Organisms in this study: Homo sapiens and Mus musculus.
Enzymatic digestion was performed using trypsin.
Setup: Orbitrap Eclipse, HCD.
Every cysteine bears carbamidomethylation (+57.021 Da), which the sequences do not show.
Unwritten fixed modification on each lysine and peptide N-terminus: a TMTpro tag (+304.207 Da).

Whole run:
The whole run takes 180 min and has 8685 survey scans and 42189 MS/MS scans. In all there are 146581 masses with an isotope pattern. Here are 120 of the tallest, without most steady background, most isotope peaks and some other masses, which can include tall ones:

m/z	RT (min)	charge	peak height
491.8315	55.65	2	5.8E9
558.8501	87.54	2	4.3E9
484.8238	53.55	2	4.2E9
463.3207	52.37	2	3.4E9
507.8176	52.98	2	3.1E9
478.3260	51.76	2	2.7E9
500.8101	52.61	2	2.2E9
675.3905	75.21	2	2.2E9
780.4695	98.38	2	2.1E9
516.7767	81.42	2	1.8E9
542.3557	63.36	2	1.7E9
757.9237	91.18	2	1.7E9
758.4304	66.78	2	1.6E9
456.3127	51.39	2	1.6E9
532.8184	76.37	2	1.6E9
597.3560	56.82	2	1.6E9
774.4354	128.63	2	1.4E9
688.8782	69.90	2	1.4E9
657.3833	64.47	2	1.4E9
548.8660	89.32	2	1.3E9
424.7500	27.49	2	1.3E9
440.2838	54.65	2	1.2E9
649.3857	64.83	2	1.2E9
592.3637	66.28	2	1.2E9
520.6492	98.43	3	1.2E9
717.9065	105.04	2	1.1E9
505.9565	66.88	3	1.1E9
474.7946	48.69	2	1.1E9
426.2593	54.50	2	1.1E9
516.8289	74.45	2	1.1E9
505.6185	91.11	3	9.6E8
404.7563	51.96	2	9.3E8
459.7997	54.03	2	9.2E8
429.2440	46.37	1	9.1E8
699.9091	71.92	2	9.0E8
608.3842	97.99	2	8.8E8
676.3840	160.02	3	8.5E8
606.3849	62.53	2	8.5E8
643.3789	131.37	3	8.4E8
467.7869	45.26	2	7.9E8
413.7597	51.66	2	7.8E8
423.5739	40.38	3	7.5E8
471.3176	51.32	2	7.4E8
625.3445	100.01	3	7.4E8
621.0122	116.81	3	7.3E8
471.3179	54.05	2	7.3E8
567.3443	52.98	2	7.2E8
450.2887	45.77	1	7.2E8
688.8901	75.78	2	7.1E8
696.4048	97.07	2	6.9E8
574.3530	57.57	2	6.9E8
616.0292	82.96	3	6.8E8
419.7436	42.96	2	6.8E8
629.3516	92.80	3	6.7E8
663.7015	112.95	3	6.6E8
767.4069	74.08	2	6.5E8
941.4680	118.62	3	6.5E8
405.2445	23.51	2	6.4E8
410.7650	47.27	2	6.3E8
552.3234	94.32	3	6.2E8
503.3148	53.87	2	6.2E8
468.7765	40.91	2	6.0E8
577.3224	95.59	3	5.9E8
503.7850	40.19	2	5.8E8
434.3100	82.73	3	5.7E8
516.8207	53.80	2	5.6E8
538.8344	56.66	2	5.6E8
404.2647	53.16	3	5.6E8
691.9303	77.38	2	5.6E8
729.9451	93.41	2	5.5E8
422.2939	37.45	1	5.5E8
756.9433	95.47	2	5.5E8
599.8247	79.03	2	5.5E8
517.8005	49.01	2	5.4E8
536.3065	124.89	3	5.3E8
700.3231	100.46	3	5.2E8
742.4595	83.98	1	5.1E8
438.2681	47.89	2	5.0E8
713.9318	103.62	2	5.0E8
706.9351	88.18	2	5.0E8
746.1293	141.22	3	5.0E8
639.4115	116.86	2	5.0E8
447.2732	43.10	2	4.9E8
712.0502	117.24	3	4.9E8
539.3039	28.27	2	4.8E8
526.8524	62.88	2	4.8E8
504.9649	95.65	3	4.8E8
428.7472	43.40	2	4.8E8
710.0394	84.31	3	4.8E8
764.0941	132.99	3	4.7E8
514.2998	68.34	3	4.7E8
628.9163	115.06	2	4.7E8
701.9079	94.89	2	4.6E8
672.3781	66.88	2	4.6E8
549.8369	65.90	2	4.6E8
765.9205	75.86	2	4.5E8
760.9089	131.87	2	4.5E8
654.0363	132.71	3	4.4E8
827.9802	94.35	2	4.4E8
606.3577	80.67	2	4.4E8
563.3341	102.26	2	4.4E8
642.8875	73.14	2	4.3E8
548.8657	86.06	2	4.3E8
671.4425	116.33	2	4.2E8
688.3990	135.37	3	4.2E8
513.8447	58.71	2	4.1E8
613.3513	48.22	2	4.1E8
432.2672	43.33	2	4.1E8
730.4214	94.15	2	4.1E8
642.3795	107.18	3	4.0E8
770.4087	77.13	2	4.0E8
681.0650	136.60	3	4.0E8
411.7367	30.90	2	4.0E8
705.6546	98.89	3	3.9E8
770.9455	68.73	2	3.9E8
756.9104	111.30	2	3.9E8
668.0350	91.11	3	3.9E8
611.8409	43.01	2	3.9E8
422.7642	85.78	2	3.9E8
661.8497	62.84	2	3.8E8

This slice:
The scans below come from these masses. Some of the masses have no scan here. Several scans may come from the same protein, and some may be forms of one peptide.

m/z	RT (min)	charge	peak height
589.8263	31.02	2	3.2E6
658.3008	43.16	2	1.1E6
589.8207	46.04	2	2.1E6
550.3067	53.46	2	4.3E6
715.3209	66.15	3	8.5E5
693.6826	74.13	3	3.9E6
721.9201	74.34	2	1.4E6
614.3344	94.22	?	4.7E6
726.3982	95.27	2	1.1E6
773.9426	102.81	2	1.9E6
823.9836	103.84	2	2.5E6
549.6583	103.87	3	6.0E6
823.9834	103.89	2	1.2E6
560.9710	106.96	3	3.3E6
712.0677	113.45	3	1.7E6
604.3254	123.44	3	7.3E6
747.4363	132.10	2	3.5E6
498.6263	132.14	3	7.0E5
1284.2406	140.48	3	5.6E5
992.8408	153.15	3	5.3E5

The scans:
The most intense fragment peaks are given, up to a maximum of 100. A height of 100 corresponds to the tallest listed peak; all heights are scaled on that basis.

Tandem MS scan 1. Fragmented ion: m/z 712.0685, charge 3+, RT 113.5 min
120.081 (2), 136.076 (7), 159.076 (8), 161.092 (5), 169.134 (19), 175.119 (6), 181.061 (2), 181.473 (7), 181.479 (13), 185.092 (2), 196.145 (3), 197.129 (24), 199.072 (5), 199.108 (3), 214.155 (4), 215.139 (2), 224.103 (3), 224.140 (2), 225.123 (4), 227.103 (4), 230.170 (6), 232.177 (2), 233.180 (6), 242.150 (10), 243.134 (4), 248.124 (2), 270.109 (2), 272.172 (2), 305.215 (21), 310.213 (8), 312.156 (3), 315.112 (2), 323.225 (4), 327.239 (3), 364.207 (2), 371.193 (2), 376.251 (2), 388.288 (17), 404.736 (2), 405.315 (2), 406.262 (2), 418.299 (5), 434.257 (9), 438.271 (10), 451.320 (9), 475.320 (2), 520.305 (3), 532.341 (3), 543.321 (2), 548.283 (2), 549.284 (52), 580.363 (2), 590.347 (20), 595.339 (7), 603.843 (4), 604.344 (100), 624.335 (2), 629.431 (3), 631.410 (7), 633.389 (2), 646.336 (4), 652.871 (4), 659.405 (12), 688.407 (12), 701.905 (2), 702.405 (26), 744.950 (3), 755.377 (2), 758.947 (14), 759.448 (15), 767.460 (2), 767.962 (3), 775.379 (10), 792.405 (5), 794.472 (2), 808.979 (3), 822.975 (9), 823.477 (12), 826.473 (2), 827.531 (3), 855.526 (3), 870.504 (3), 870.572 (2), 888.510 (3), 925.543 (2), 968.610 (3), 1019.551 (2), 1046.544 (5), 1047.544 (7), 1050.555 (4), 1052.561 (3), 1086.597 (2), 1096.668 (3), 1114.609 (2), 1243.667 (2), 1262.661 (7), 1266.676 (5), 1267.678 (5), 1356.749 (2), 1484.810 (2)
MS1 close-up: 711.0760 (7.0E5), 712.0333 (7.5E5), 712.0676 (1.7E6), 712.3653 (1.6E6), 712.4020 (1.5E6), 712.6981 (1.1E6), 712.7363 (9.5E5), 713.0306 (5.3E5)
Matches: {"EDPEKPVLQIESAA": "confident"}
Fragment annotation:
161.092 → y2
248.124 → y3
305.215 → whole tag
310.213 → internal-PVL
371.193 → internal-QIE
406.262 → a1
434.257 → b1
438.271 → internal-PVLQ
549.284 → b2
595.339 → b5-18^2
604.344 → b5^2
629.431 → internal-KPV
646.336 → b3
652.871 → b6^2
659.405 → internal-PEK
702.405 → b7^2
758.947 → b8^2
759.448 → b8^2+i
775.379 → b4
822.975 → b9^2
823.477 → b9^2+i
855.526 → internal-PEKPV
968.610 → internal-PEKPVL

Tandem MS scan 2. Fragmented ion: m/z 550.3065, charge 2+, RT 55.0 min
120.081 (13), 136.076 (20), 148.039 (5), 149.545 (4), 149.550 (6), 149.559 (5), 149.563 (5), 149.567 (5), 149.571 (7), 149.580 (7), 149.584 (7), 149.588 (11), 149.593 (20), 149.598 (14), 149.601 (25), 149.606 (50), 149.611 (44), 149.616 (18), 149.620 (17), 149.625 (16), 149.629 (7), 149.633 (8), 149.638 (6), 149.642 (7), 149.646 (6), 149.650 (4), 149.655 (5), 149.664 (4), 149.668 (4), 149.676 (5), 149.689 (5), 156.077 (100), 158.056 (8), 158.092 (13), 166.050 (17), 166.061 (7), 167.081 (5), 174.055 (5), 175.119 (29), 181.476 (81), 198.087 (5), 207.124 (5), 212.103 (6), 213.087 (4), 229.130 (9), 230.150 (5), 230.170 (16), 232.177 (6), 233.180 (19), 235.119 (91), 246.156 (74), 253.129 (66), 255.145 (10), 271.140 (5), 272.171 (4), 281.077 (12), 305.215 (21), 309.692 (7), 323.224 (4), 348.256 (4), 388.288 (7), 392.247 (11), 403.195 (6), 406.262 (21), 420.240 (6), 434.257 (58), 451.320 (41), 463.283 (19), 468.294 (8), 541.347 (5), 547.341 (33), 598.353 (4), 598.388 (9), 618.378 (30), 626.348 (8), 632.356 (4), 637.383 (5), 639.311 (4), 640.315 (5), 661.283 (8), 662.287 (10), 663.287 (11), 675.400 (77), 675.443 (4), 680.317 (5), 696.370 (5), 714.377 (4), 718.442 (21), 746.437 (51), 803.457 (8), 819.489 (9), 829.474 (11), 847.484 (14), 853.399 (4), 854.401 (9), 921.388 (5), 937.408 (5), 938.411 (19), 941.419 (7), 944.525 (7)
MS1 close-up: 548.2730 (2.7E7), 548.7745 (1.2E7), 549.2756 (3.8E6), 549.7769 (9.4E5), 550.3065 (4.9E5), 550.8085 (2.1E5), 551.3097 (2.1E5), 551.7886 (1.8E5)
Matches: {"EIAGATPH": "confident"}
Fragment annotation:
156.077 → y1
235.119 → y2-18
253.129 → y2
305.215 → whole tag
406.262 → a1
434.257 → b1
547.341 → b2
618.378 → b3
675.400 → b4
718.442 → a5
746.437 → b5
819.489 → a6
829.474 → b6-18
847.484 → b6

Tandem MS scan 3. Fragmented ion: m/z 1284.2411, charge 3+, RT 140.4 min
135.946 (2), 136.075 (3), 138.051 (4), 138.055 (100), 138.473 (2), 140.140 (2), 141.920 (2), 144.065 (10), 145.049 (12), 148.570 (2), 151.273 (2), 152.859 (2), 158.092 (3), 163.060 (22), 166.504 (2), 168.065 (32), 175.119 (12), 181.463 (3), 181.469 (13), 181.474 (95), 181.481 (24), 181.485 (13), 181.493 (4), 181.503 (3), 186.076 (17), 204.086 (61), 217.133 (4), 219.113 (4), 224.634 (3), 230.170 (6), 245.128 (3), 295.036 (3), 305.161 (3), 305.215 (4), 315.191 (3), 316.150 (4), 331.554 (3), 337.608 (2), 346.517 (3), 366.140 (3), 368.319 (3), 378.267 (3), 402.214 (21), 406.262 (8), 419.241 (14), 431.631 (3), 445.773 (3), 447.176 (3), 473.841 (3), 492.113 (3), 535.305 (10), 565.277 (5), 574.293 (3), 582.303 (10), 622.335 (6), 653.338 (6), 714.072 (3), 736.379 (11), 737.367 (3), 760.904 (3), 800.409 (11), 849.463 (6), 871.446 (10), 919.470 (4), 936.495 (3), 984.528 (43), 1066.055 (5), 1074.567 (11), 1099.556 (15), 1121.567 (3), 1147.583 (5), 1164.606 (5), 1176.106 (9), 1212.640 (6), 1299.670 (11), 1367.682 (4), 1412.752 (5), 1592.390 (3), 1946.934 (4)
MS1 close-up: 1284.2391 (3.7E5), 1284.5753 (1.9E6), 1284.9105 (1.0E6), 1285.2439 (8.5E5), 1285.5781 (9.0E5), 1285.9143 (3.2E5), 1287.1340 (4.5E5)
Matches: {"TESN[Glycan:HexNAc2Hex8]LSIDIAFAYPFR": "fairly confident"}
Fragment annotation:
136.075 → Y immonium
138.055 → HexNAc fragment oxonium
144.065 → HexNAc fragment oxonium
158.092 → y1-17
168.065 → HexNAc-2H2O oxonium
175.119 → y1
186.076 → HexNAc-H2O oxonium
204.086 → HexNAc oxonium
217.133 → internal-PF-28
219.113 → internal-AF
245.128 → internal-PF
305.161 → y2-17
305.215 → whole tag
316.150 → internal-SID
366.140 → HexHexNAc oxonium
378.267 → a1
402.214 → y3-17
406.262 → b1
419.241 → y3
535.305 → b2
565.277 → y4-17
582.303 → y4
622.335 → b3
653.338 → y5
736.379 → b4
800.409 → y6
849.463 → b5
871.446 → y7
919.470 → b6-17
936.495 → b6
984.528 → y8
1074.567 → Y0^2
1099.556 → y9
1147.583 → b8-17
1164.606 → b8
1176.106 → Y1^2
1212.640 → y10
1299.670 → y11
1412.752 → y12

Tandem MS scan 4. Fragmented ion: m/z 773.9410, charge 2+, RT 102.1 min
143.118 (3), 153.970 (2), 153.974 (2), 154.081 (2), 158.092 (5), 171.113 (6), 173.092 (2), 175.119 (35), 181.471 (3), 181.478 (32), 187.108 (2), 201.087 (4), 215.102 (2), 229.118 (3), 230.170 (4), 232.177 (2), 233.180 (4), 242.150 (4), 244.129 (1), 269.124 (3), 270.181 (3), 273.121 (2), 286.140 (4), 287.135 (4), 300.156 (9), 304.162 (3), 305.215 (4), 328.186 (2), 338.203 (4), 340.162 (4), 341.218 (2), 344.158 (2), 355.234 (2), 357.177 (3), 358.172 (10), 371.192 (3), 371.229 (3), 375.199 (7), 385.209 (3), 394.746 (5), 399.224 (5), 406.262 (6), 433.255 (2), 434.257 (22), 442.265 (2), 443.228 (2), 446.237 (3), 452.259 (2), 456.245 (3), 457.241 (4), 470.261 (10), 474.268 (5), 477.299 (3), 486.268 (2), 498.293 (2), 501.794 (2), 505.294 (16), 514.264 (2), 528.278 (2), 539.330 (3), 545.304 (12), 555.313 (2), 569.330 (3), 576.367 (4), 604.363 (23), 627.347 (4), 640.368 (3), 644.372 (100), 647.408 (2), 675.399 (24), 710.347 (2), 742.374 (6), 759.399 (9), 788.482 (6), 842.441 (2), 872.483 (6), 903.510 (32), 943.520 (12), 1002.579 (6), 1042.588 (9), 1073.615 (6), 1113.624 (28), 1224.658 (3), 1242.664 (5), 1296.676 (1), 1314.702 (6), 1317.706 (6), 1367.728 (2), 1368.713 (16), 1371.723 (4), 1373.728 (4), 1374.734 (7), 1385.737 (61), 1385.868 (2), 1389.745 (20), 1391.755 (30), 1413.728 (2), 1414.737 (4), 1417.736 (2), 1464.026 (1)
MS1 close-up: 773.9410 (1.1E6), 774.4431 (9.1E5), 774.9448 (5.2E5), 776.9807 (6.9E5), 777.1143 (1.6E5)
Matches: {"EAVAIDVAVAER": "confident"}
Fragment annotation:
143.118 → internal-AV-28
158.092 → y1-17
171.113 → internal-AV
173.092 → internal-AE-28
175.119 → y1
187.108 → internal-DV-28
201.087 → internal-AE
215.102 → internal-DV
229.118 → internal-ID
242.150 → internal-AVA
270.181 → internal-VAV
286.140 → internal-DVA
287.135 → y2-17
300.156 → internal-AID
304.162 → y2
305.215 → whole tag
328.186 → internal-IDV
341.218 → internal-VAVA
355.234 → internal-AVAI
358.172 → y3-17
371.192 → internal-AVAE
375.199 → y3
385.209 → internal-DVAV
399.224 → internal-VAID
406.262 → a1
434.257 → b1
457.241 → y4-17
474.268 → y4
477.299 → a2
505.294 → b2
528.278 → y5-17
545.304 → y5
576.367 → a3
604.363 → b3
627.347 → y6-17
644.372 → y6
647.408 → a4
675.399 → b4
742.374 → y7-17
759.399 → y7
788.482 → b5
872.483 → y8
903.510 → b6
943.520 → y9
1002.579 → b7
1042.588 → y10
1073.615 → b8
1113.624 → y11

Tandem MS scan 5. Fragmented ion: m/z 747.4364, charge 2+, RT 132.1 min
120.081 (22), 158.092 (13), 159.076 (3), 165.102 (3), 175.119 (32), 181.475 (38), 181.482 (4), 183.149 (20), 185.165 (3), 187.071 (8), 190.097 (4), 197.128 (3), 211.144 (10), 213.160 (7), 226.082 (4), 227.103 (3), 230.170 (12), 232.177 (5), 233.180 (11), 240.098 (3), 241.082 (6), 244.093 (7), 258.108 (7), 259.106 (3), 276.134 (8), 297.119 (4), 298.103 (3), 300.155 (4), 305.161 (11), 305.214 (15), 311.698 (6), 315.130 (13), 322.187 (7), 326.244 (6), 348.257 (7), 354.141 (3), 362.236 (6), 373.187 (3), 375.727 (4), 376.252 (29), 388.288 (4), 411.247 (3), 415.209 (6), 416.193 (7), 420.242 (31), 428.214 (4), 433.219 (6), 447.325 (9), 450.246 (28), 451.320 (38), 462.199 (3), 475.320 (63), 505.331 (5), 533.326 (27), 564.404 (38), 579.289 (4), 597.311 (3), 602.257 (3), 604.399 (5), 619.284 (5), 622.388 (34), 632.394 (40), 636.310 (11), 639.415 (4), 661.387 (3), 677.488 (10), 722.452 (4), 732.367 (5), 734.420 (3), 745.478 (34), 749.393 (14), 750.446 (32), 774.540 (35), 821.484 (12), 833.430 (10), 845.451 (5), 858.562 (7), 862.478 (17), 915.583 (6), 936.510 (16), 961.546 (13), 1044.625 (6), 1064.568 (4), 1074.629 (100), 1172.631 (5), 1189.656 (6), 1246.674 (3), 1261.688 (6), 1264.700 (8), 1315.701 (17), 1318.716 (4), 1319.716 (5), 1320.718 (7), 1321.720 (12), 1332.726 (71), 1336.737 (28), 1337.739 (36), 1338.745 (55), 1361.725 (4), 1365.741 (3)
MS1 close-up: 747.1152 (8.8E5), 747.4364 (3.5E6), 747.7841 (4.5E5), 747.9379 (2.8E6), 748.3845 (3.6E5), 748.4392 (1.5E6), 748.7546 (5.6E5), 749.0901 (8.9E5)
Matches: {"DLVLLGEQFR": "confident"}
Fragment annotation:
120.081 → F immonium
158.092 → y1-17
175.119 → y1
297.119 → internal-GEQ-18
300.155 → internal-LGE
305.161 → y2-17
305.214 → whole tag
315.130 → internal-GEQ
322.187 → y2
326.244 → internal-LVL
420.242 → b1
428.214 → internal-LGEQ
433.219 → y3-17
450.246 → y3
462.199 → internal-GEQF
505.331 → a2
533.326 → b2
579.289 → y4
604.399 → a3
619.284 → y5-17
632.394 → b3
636.310 → y5
732.367 → y6-17
745.478 → b4
749.393 → y6
845.451 → y7-17
858.562 → b5
862.478 → y7
915.583 → b6
961.546 → y8
1044.625 → b7
1074.629 → y9

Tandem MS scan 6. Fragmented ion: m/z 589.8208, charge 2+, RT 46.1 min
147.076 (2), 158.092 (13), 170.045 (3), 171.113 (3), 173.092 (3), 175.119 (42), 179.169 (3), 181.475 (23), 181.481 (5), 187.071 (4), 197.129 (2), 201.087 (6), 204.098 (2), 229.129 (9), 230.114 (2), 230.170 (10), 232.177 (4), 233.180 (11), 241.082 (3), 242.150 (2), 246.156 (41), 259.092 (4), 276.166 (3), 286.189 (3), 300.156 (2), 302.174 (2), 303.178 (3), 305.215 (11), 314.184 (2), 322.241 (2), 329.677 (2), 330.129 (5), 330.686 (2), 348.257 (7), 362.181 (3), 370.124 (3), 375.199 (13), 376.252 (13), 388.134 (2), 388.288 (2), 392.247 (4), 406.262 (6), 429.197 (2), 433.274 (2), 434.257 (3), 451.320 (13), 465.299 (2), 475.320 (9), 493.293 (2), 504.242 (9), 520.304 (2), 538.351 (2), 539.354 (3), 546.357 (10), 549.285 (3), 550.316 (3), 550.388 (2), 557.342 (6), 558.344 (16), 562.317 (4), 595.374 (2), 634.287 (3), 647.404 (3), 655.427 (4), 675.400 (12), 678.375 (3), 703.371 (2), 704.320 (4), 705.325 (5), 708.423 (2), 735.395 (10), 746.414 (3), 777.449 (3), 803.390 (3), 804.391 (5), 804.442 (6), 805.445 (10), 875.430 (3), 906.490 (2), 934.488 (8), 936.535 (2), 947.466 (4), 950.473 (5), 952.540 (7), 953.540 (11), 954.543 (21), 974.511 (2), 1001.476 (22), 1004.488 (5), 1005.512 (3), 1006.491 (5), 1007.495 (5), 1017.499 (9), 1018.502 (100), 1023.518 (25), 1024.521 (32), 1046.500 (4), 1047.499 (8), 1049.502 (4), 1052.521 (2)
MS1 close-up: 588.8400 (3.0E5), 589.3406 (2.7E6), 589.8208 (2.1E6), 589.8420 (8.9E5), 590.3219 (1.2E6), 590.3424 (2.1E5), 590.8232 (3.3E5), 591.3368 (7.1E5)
Matches: {"AVAEEEAR": "confident"}
Fragment annotation:
158.092 → y1-17
175.119 → y1
229.129 → y2-17
246.156 → y2
300.156 → internal-VAE
305.215 → whole tag
330.129 → internal-AEE
348.257 → a1
370.124 → internal-EEE-18
375.199 → y3
376.252 → b1
388.134 → internal-EEE
429.197 → internal-VAEE
475.320 → b2
504.242 → y4
546.357 → b3
647.404 → a4
675.400 → b4
704.320 → y6
803.390 → y7
804.442 → b5

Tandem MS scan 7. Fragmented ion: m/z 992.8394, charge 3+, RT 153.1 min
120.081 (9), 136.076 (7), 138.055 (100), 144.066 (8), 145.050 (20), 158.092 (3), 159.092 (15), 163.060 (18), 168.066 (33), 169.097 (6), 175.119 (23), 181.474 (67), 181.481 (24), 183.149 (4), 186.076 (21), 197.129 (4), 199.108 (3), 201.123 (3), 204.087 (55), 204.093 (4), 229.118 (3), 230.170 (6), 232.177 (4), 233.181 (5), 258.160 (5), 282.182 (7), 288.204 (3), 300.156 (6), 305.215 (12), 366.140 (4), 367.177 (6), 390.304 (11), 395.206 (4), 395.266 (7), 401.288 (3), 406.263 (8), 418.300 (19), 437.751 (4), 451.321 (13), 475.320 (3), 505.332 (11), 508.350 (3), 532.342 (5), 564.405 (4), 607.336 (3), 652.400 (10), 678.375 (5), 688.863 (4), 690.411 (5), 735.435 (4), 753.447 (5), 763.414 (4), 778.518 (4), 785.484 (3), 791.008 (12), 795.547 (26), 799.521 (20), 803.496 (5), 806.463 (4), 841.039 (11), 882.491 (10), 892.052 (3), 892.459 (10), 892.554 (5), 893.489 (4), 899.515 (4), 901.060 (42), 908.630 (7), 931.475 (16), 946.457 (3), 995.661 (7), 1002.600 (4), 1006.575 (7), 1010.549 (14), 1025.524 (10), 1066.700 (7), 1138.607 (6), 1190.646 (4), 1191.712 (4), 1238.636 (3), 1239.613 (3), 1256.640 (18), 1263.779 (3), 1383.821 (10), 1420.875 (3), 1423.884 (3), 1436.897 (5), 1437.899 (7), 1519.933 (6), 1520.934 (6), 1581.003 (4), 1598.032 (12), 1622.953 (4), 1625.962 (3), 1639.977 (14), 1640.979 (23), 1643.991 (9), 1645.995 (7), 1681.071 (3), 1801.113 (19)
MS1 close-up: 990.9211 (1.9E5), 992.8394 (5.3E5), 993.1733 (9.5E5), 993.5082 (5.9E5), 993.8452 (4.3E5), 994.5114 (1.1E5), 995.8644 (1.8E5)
Matches: {"LN[Glycan:HexNAc2Hex6]ASLPALLLIR": "fairly confident"}
Fragment annotation:
138.055 → HexNAc fragment oxonium
144.066 → HexNAc fragment oxonium
158.092 → y1-17
168.066 → HexNAc-2H2O oxonium
169.097 → internal-PA
175.119 → y1
186.076 → HexNAc-H2O oxonium
201.123 → internal-SL
204.087 → HexNAc oxonium
282.182 → internal-LPA
288.204 → y2
305.215 → whole tag
366.140 → HexHexNAc oxonium
390.304 → a1
395.266 → internal-LPAL
401.288 → y3
418.300 → b1
508.350 → internal-PALLL
532.342 → b2
690.411 → b4
778.518 → y7-17
785.484 → b5-18
795.547 → y7
799.521 → Y0^2
803.496 → b5
901.060 → Y1^2
908.630 → y8
995.661 → y9
1002.600 → Y2^2
1066.700 → y10
1598.032 → Y0
1801.113 → Y1

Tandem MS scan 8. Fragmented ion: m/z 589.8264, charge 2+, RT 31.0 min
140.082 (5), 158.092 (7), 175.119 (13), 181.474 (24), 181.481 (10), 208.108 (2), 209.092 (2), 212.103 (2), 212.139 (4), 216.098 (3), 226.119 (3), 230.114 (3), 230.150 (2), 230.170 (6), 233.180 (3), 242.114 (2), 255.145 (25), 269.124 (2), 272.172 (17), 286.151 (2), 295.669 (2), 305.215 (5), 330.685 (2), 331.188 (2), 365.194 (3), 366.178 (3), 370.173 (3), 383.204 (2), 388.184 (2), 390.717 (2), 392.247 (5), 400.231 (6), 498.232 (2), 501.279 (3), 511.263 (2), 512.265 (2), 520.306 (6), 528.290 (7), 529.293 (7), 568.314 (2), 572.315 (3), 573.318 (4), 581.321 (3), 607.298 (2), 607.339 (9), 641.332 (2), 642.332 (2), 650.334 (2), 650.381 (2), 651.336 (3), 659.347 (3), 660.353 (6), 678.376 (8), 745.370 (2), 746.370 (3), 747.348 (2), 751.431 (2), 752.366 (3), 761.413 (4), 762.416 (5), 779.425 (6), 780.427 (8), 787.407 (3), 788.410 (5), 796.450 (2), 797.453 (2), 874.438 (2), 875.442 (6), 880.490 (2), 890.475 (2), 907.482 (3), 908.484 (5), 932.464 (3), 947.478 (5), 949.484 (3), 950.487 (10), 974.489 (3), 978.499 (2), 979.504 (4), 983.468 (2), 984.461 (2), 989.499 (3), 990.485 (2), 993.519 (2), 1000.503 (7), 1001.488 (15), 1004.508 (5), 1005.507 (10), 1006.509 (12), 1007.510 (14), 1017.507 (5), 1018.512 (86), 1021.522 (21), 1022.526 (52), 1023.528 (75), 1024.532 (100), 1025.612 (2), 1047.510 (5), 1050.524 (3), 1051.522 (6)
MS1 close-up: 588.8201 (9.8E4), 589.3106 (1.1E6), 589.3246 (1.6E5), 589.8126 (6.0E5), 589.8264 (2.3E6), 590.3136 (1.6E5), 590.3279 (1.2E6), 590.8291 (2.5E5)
Matches: {"SQSATQPR": "fairly confident"}
Fragment annotation:
158.092 → y1-17
175.119 → y1
255.145 → y2-17
272.172 → y2
305.215 → whole tag
383.204 → y3-17
392.247 → b1
400.231 → y3
501.279 → y4
520.306 → b2
572.315 → y5
607.339 → b3
641.332 → y6-18
650.381 → a4
659.347 → y6
678.376 → b4
751.431 → a5
761.413 → b5-18
779.425 → b5
787.407 → y7
907.482 → b6

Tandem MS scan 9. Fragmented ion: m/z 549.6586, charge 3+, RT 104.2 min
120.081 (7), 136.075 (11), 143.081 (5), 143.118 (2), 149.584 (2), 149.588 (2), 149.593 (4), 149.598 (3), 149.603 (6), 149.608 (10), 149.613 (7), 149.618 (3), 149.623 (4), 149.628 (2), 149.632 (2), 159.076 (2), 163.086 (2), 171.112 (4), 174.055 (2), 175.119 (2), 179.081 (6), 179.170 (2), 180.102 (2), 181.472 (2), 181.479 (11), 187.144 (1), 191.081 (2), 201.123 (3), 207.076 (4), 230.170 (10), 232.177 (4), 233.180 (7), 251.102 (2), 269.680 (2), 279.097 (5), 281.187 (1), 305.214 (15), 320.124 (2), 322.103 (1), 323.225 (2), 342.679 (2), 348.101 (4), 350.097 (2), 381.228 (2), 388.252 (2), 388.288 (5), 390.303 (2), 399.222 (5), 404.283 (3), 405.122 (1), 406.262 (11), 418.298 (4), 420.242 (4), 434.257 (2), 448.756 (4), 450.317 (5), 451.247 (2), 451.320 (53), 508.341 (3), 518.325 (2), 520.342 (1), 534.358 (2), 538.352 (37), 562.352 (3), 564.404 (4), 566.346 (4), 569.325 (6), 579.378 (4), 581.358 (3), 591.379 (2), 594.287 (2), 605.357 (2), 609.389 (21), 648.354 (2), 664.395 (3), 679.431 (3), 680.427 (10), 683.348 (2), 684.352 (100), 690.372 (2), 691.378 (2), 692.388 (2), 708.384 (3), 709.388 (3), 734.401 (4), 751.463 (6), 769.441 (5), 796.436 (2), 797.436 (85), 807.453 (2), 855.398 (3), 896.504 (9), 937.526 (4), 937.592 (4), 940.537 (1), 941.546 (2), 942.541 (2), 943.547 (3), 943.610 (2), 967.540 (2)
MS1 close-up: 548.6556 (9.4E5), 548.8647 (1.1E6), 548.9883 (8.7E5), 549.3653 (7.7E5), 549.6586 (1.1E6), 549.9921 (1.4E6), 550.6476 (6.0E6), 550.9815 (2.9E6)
Matches: {"TYDLVAAASK": "confident"}
Fragment annotation:
136.075 → Y immonium
143.081 → internal-AA
143.118 → internal-VA-28
159.076 → internal-AS
171.112 → internal-VA
251.102 → internal-YD-28
269.680 → y2^2
279.097 → internal-YD
305.214 → whole tag
399.222 → internal-DLVA
406.262 → b1
451.320 → y1
520.342 → y2-18
538.352 → y2
569.325 → b2
591.379 → y3-18
609.389 → y3
680.427 → y4
684.352 → b3
751.463 → y5
769.441 → a4
797.436 → b4
896.504 → b5
967.540 → b6

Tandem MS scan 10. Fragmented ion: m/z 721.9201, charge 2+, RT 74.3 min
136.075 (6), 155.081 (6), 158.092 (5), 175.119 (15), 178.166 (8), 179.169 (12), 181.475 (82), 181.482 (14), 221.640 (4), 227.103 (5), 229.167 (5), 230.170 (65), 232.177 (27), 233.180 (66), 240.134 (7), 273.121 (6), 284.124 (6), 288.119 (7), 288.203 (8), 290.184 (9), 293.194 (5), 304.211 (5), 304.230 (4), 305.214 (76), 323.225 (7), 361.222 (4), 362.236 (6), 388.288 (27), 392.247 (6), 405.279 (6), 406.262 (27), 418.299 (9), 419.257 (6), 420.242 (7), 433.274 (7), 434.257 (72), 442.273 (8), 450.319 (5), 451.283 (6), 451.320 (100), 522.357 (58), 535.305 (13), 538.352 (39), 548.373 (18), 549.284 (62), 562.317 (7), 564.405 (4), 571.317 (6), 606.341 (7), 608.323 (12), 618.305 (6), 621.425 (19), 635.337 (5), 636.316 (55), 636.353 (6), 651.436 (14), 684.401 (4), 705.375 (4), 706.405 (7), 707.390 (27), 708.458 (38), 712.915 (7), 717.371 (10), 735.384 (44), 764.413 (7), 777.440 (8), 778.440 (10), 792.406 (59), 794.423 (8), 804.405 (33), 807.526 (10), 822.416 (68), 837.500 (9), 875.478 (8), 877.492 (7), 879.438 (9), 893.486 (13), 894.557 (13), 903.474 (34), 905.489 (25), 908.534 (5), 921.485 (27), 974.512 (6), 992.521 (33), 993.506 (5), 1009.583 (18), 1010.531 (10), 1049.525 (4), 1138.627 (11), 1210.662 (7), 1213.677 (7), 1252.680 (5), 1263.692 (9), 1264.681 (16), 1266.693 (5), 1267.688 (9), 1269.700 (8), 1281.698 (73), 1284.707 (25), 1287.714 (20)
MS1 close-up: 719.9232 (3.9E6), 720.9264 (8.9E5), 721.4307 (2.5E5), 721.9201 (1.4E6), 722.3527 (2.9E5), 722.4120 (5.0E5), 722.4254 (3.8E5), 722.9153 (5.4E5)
Matches: {"EDSVSVAK": "confident"}
Fragment annotation:
305.214 → whole tag
406.262 → a1
434.257 → b1
451.320 → y1
522.357 → y2
549.284 → b2
608.323 → a3
618.305 → b3-18
621.425 → y3
636.316 → b3
707.390 → a4
708.458 → y4
712.915 → prec-18^2
717.371 → b4-18
735.384 → b4
794.423 → a5
804.405 → b5-18
807.526 → y5
822.416 → b5
893.486 → a6
894.557 → y6
903.474 → b6-18
921.485 → b6
974.512 → b7-18
992.521 → b7
1009.583 → y7

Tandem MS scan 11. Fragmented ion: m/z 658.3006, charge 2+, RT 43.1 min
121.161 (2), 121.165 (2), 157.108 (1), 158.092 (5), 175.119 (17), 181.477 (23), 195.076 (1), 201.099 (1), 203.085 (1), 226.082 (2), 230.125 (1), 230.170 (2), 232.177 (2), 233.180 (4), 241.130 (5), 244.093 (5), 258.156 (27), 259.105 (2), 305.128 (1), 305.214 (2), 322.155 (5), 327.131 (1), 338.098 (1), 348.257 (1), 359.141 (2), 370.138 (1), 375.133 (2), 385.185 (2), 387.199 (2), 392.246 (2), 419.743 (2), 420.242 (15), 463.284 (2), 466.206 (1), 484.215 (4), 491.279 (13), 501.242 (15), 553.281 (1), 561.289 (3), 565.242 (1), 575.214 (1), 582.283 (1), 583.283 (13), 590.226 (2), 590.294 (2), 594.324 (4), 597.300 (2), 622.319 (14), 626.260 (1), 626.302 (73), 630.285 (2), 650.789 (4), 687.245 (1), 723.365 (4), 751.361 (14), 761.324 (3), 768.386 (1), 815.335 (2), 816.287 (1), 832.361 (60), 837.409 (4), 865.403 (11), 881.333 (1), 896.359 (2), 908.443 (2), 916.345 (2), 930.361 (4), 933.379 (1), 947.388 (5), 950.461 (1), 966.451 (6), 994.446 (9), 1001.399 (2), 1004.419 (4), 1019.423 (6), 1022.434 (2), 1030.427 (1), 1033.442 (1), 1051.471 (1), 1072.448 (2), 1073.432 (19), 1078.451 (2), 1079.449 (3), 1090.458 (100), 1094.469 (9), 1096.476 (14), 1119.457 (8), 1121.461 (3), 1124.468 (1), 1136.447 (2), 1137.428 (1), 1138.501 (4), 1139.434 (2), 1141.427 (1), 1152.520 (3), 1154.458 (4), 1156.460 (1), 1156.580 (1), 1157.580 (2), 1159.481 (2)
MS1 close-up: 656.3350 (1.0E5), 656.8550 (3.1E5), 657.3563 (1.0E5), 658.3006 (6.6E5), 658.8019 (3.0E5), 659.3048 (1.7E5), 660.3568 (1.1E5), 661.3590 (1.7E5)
Matches: {"DAMENEM[Oxidation]R": "confident"}
Fragment annotation:
157.108 → y1-18
158.092 → y1-17
175.119 → y1
258.156 → y2-64
305.128 → y2-17
305.214 → whole tag
322.155 → y2
387.199 → y3-64
392.246 → a1
420.242 → b1
463.284 → a2
491.279 → b2
501.242 → y4-64
565.242 → y4
594.324 → a3
622.319 → b3
626.302 → prec-64^2
630.285 → y5-64
723.365 → a4
751.361 → b4
761.324 → y6-64
832.361 → y7-64
837.409 → a5
865.403 → b5
896.359 → y7
966.451 → a6
994.446 → b6

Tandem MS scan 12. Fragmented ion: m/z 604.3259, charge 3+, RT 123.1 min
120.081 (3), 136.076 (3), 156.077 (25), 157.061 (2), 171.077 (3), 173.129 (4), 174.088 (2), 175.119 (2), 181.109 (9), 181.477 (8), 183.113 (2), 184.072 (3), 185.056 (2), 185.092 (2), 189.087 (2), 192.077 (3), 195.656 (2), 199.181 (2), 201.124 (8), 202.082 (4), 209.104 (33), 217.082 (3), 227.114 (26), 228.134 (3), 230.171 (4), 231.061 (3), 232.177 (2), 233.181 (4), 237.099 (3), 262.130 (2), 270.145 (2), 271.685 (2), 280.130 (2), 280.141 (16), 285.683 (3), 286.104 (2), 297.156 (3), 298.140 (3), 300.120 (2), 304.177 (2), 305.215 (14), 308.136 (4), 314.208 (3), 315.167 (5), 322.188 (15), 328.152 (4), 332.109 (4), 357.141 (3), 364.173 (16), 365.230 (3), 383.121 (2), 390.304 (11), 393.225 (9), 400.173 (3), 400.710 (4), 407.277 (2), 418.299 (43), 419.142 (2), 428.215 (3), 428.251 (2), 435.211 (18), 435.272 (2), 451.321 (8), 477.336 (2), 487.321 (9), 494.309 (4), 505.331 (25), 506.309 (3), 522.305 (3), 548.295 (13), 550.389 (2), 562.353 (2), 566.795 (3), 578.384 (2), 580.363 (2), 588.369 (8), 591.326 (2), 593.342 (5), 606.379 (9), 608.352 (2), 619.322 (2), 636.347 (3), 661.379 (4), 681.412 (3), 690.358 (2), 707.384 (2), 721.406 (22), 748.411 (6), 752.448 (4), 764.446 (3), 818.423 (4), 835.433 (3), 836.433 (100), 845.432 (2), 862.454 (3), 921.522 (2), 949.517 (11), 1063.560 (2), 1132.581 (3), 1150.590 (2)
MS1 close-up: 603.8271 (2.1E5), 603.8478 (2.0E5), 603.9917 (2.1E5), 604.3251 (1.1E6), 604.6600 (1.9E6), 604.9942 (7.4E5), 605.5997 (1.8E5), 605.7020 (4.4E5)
Matches: {"LSTDDLNSLIAHAH": "confident"}
Fragment annotation:
156.077 → y1
171.077 → internal-ST-18
173.129 → internal-SL-28
174.088 → internal-NS-28
183.113 → internal-SL-18
184.072 → internal-NS-18
189.087 → internal-ST
201.124 → internal-SL
202.082 → internal-NS
209.104 → y2-18
217.082 → internal-TD
227.114 → y2
228.134 → internal-LN
231.061 → internal-DD
280.141 → internal-AHA
297.156 → internal-LNS-18
305.215 → whole tag
314.208 → internal-SLI
315.167 → internal-LNS
322.188 → internal-IAH
332.109 → internal-TDD
364.173 → y3
390.304 → a1
393.225 → internal-IAHA
418.299 → b1
419.142 → internal-STDD
428.251 → internal-LNSL
435.211 → y4
435.272 → internal-LIAH
477.336 → a2
487.321 → b2-18
505.331 → b2
548.295 → y5
578.384 → a3
588.369 → b3-18
606.379 → b3
661.379 → y6
721.406 → b4
748.411 → y7
818.423 → b5-18
836.433 → b5
845.432 → y8-17
862.454 → y8
921.522 → a6
949.517 → b6
1063.560 → b7
1132.581 → b8-18
1150.590 → b8

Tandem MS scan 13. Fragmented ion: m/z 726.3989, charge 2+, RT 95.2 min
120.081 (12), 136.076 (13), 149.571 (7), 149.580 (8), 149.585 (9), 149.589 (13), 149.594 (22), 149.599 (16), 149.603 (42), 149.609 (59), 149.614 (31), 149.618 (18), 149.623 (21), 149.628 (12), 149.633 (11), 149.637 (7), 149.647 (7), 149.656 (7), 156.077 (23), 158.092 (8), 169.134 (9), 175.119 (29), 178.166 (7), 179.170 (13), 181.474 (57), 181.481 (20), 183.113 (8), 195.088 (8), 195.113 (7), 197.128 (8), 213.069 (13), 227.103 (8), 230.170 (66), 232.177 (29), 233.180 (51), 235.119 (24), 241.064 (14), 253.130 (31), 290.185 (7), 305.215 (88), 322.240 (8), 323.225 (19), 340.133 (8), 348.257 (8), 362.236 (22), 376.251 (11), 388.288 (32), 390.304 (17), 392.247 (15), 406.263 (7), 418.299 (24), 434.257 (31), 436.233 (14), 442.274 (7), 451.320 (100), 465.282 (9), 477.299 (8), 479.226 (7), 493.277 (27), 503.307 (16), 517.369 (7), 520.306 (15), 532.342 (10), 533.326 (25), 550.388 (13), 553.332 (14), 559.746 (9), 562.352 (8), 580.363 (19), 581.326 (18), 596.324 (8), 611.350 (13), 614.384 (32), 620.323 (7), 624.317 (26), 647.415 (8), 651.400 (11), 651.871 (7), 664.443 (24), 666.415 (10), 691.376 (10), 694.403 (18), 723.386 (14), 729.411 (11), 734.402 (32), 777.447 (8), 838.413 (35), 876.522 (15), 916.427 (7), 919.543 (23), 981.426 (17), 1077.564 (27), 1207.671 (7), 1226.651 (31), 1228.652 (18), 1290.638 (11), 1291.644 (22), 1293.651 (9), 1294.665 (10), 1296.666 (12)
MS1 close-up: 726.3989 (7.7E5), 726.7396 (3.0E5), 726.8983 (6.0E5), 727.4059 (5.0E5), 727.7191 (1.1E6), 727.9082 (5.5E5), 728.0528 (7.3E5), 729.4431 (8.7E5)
Matches: {"GMMVDYK": "confident"}
Fragment annotation:
136.076 → Y immonium
305.215 → whole tag
362.236 → b1
451.320 → y1
465.282 → a2
493.277 → b2
596.324 → a3
614.384 → y2
624.317 → b3
723.386 → b4
729.411 → y3
838.413 → b5

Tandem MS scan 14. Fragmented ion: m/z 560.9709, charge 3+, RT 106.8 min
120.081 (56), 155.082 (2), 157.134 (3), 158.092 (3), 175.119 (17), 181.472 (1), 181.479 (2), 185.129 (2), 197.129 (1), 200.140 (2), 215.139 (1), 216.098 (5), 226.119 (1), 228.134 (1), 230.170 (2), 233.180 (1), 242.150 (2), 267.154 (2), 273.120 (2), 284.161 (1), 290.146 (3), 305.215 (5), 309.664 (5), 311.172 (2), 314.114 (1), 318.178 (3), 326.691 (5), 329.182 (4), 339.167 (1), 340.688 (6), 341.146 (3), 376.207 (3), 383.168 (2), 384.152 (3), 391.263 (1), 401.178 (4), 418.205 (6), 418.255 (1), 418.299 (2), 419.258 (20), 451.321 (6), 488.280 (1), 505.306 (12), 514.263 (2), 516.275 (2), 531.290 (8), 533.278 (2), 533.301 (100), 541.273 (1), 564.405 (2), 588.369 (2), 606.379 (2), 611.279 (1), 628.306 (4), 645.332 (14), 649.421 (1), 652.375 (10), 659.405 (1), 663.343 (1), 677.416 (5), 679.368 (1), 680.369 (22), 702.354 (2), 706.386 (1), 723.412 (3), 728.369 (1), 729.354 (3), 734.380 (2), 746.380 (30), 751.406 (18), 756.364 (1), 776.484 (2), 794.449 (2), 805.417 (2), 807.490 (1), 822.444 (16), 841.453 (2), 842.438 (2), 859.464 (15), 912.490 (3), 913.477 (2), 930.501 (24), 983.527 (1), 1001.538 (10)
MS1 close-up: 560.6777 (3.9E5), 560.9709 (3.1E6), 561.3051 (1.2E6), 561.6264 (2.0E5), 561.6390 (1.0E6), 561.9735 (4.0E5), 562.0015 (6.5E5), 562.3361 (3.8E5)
Matches: {"NNFAALTNLQDR": "confident"}
Fragment annotation:
120.081 → F immonium
157.134 → internal-AL-28
158.092 → y1-17
175.119 → y1
185.129 → internal-AL
197.129 → internal-LT-18
200.140 → internal-NL-28
215.139 → internal-LT
216.098 → internal-TN
228.134 → internal-NL
242.150 → internal-LQ
273.120 → y2-17
290.146 → y2
305.215 → whole tag
311.172 → internal-LTN-18
329.182 → internal-LTN
391.263 → a1
401.178 → y3-17
418.205 → y3
419.258 → b1
505.306 → a2
514.263 → y4-17
516.275 → b2-17
531.290 → y4
533.301 → b2
628.306 → y5-17
645.332 → y5
652.375 → a3
663.343 → b3-17
680.369 → b3
723.412 → a4
728.369 → y6-18
729.354 → y6-17
734.380 → b4-17
746.380 → y6
751.406 → b4
794.449 → a5
805.417 → b5-17
822.444 → b5
841.453 → y7-18
842.438 → y7-17
859.464 → y7
912.490 → y8-18
913.477 → y8-17
930.501 → y8
983.527 → y9-18
1001.538 → y9

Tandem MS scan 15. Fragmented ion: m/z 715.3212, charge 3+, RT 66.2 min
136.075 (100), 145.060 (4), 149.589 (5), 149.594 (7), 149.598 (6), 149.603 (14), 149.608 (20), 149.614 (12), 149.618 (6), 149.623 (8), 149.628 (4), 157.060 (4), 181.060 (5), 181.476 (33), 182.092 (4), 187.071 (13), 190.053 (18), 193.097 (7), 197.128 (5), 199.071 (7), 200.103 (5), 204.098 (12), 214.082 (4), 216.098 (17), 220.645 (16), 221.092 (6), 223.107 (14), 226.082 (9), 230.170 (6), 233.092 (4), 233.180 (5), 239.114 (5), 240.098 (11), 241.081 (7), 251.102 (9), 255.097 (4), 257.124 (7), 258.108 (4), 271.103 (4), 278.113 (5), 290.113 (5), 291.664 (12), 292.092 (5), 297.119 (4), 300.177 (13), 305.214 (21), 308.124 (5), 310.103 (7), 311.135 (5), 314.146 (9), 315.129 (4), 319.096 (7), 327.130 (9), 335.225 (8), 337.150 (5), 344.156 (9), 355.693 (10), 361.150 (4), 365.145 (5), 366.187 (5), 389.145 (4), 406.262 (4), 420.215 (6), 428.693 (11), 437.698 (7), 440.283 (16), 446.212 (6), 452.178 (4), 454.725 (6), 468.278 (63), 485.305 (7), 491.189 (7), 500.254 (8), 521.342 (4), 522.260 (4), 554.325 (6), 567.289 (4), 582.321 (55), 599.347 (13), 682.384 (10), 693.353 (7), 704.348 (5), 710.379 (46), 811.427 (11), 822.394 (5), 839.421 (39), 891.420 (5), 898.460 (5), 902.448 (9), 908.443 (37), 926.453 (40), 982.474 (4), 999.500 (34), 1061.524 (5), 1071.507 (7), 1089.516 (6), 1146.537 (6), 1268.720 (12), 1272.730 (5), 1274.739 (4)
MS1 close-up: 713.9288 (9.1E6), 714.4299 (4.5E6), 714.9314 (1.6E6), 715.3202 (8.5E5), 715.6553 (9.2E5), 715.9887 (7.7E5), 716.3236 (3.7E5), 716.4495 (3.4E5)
Matches: {"YNQESYGSSGGYSQQAN": "confident"}
Fragment annotation:
136.075 → Y immonium
145.060 → internal-GS
187.071 → y2-17
193.097 → internal-YG-28
200.103 → internal-QA
204.098 → y2
216.098 → internal-SQ
221.092 → internal-YG
223.107 → internal-SY-28
233.092 → internal-SY-18
240.098 → internal-QE-18
251.102 → internal-SY
257.124 → internal-QQ
258.108 → internal-QE
278.113 → internal-GGY
290.113 → internal-SYG-18
305.214 → whole tag
308.124 → internal-SYG
314.146 → y3-18
315.129 → y3-17
344.156 → internal-SQQ
365.145 → internal-SGGY
440.283 → a1
468.278 → b1
554.325 → a2
582.321 → b2
682.384 → a3
693.353 → b3-17
710.379 → b3
811.427 → a4
822.394 → b4-17
839.421 → b4
898.460 → a5
908.443 → b5-18
926.453 → b5
1061.524 → a6
1071.507 → b6-18
1089.516 → b6
1146.537 → b7

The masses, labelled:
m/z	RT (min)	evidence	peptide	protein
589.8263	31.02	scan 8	SQSATQPR	-
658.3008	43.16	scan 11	DAMENEM[Oxidation]R	Immt
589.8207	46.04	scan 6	AVAEEEAR	Immt
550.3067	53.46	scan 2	EIAGATPH	Immt
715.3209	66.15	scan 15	YNQESYGSSGGYSQQAN	Synpr (or a close relative)
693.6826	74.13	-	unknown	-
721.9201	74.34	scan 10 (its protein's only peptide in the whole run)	EDSVSVAK	Myt1 (rests on one peptide)
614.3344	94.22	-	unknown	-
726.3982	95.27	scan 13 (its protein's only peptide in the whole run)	GMMVDYK	Clasrp (rests on one peptide)
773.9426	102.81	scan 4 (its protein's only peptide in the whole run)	EAVAIDVAVAER	Haghl (rests on one peptide)
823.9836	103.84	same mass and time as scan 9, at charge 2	TYDLVAAASK	Gucy1b1
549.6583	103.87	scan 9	TYDLVAAASK	Gucy1b1
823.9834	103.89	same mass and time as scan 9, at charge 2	TYDLVAAASK	Gucy1b1
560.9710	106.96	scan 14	NNFAALTNLQDR	Pde4d
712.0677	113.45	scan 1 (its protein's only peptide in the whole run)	EDPEKPVLQIESAA	Cavin3 (rests on one peptide)
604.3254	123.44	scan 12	LSTDDLNSLIAHAH	Immt
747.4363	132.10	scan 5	DLVLLGEQFR	Gucy1b1
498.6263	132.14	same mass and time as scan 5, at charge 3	DLVLLGEQFR	Gucy1b1
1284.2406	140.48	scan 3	TESN[Glycan:HexNAc2Hex8]LSIDIAFAYPFR	Synpr (or a close relative)
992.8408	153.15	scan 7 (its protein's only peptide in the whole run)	LN[Glycan:HexNAc2Hex6]ASLPALLLIR	Atp6ap1 (rests on one peptide)

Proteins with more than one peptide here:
- Scans 2, 6, 11 and 12: 4 peptides of MICOS complex subunit Mic60 (Immt, Q8CAQ8). These scans cover residues 315-322, 395-408, 472-479 and 556-563 of its 757 residues.
- Scans 3 and 15: 2 peptides of Isoform 2 of Synaptoporin (Synpr, Q8BGN8-2). These scans cover residues 55-70 and 247-263 of its 285 residues. Each could also come from a close relative.
- Scans 5 and 9: 2 peptides of Guanylate cyclase soluble subunit beta-1 (Gucy1b1, O54865). These scans cover residues 48-57 and 351-360 of its 620 residues.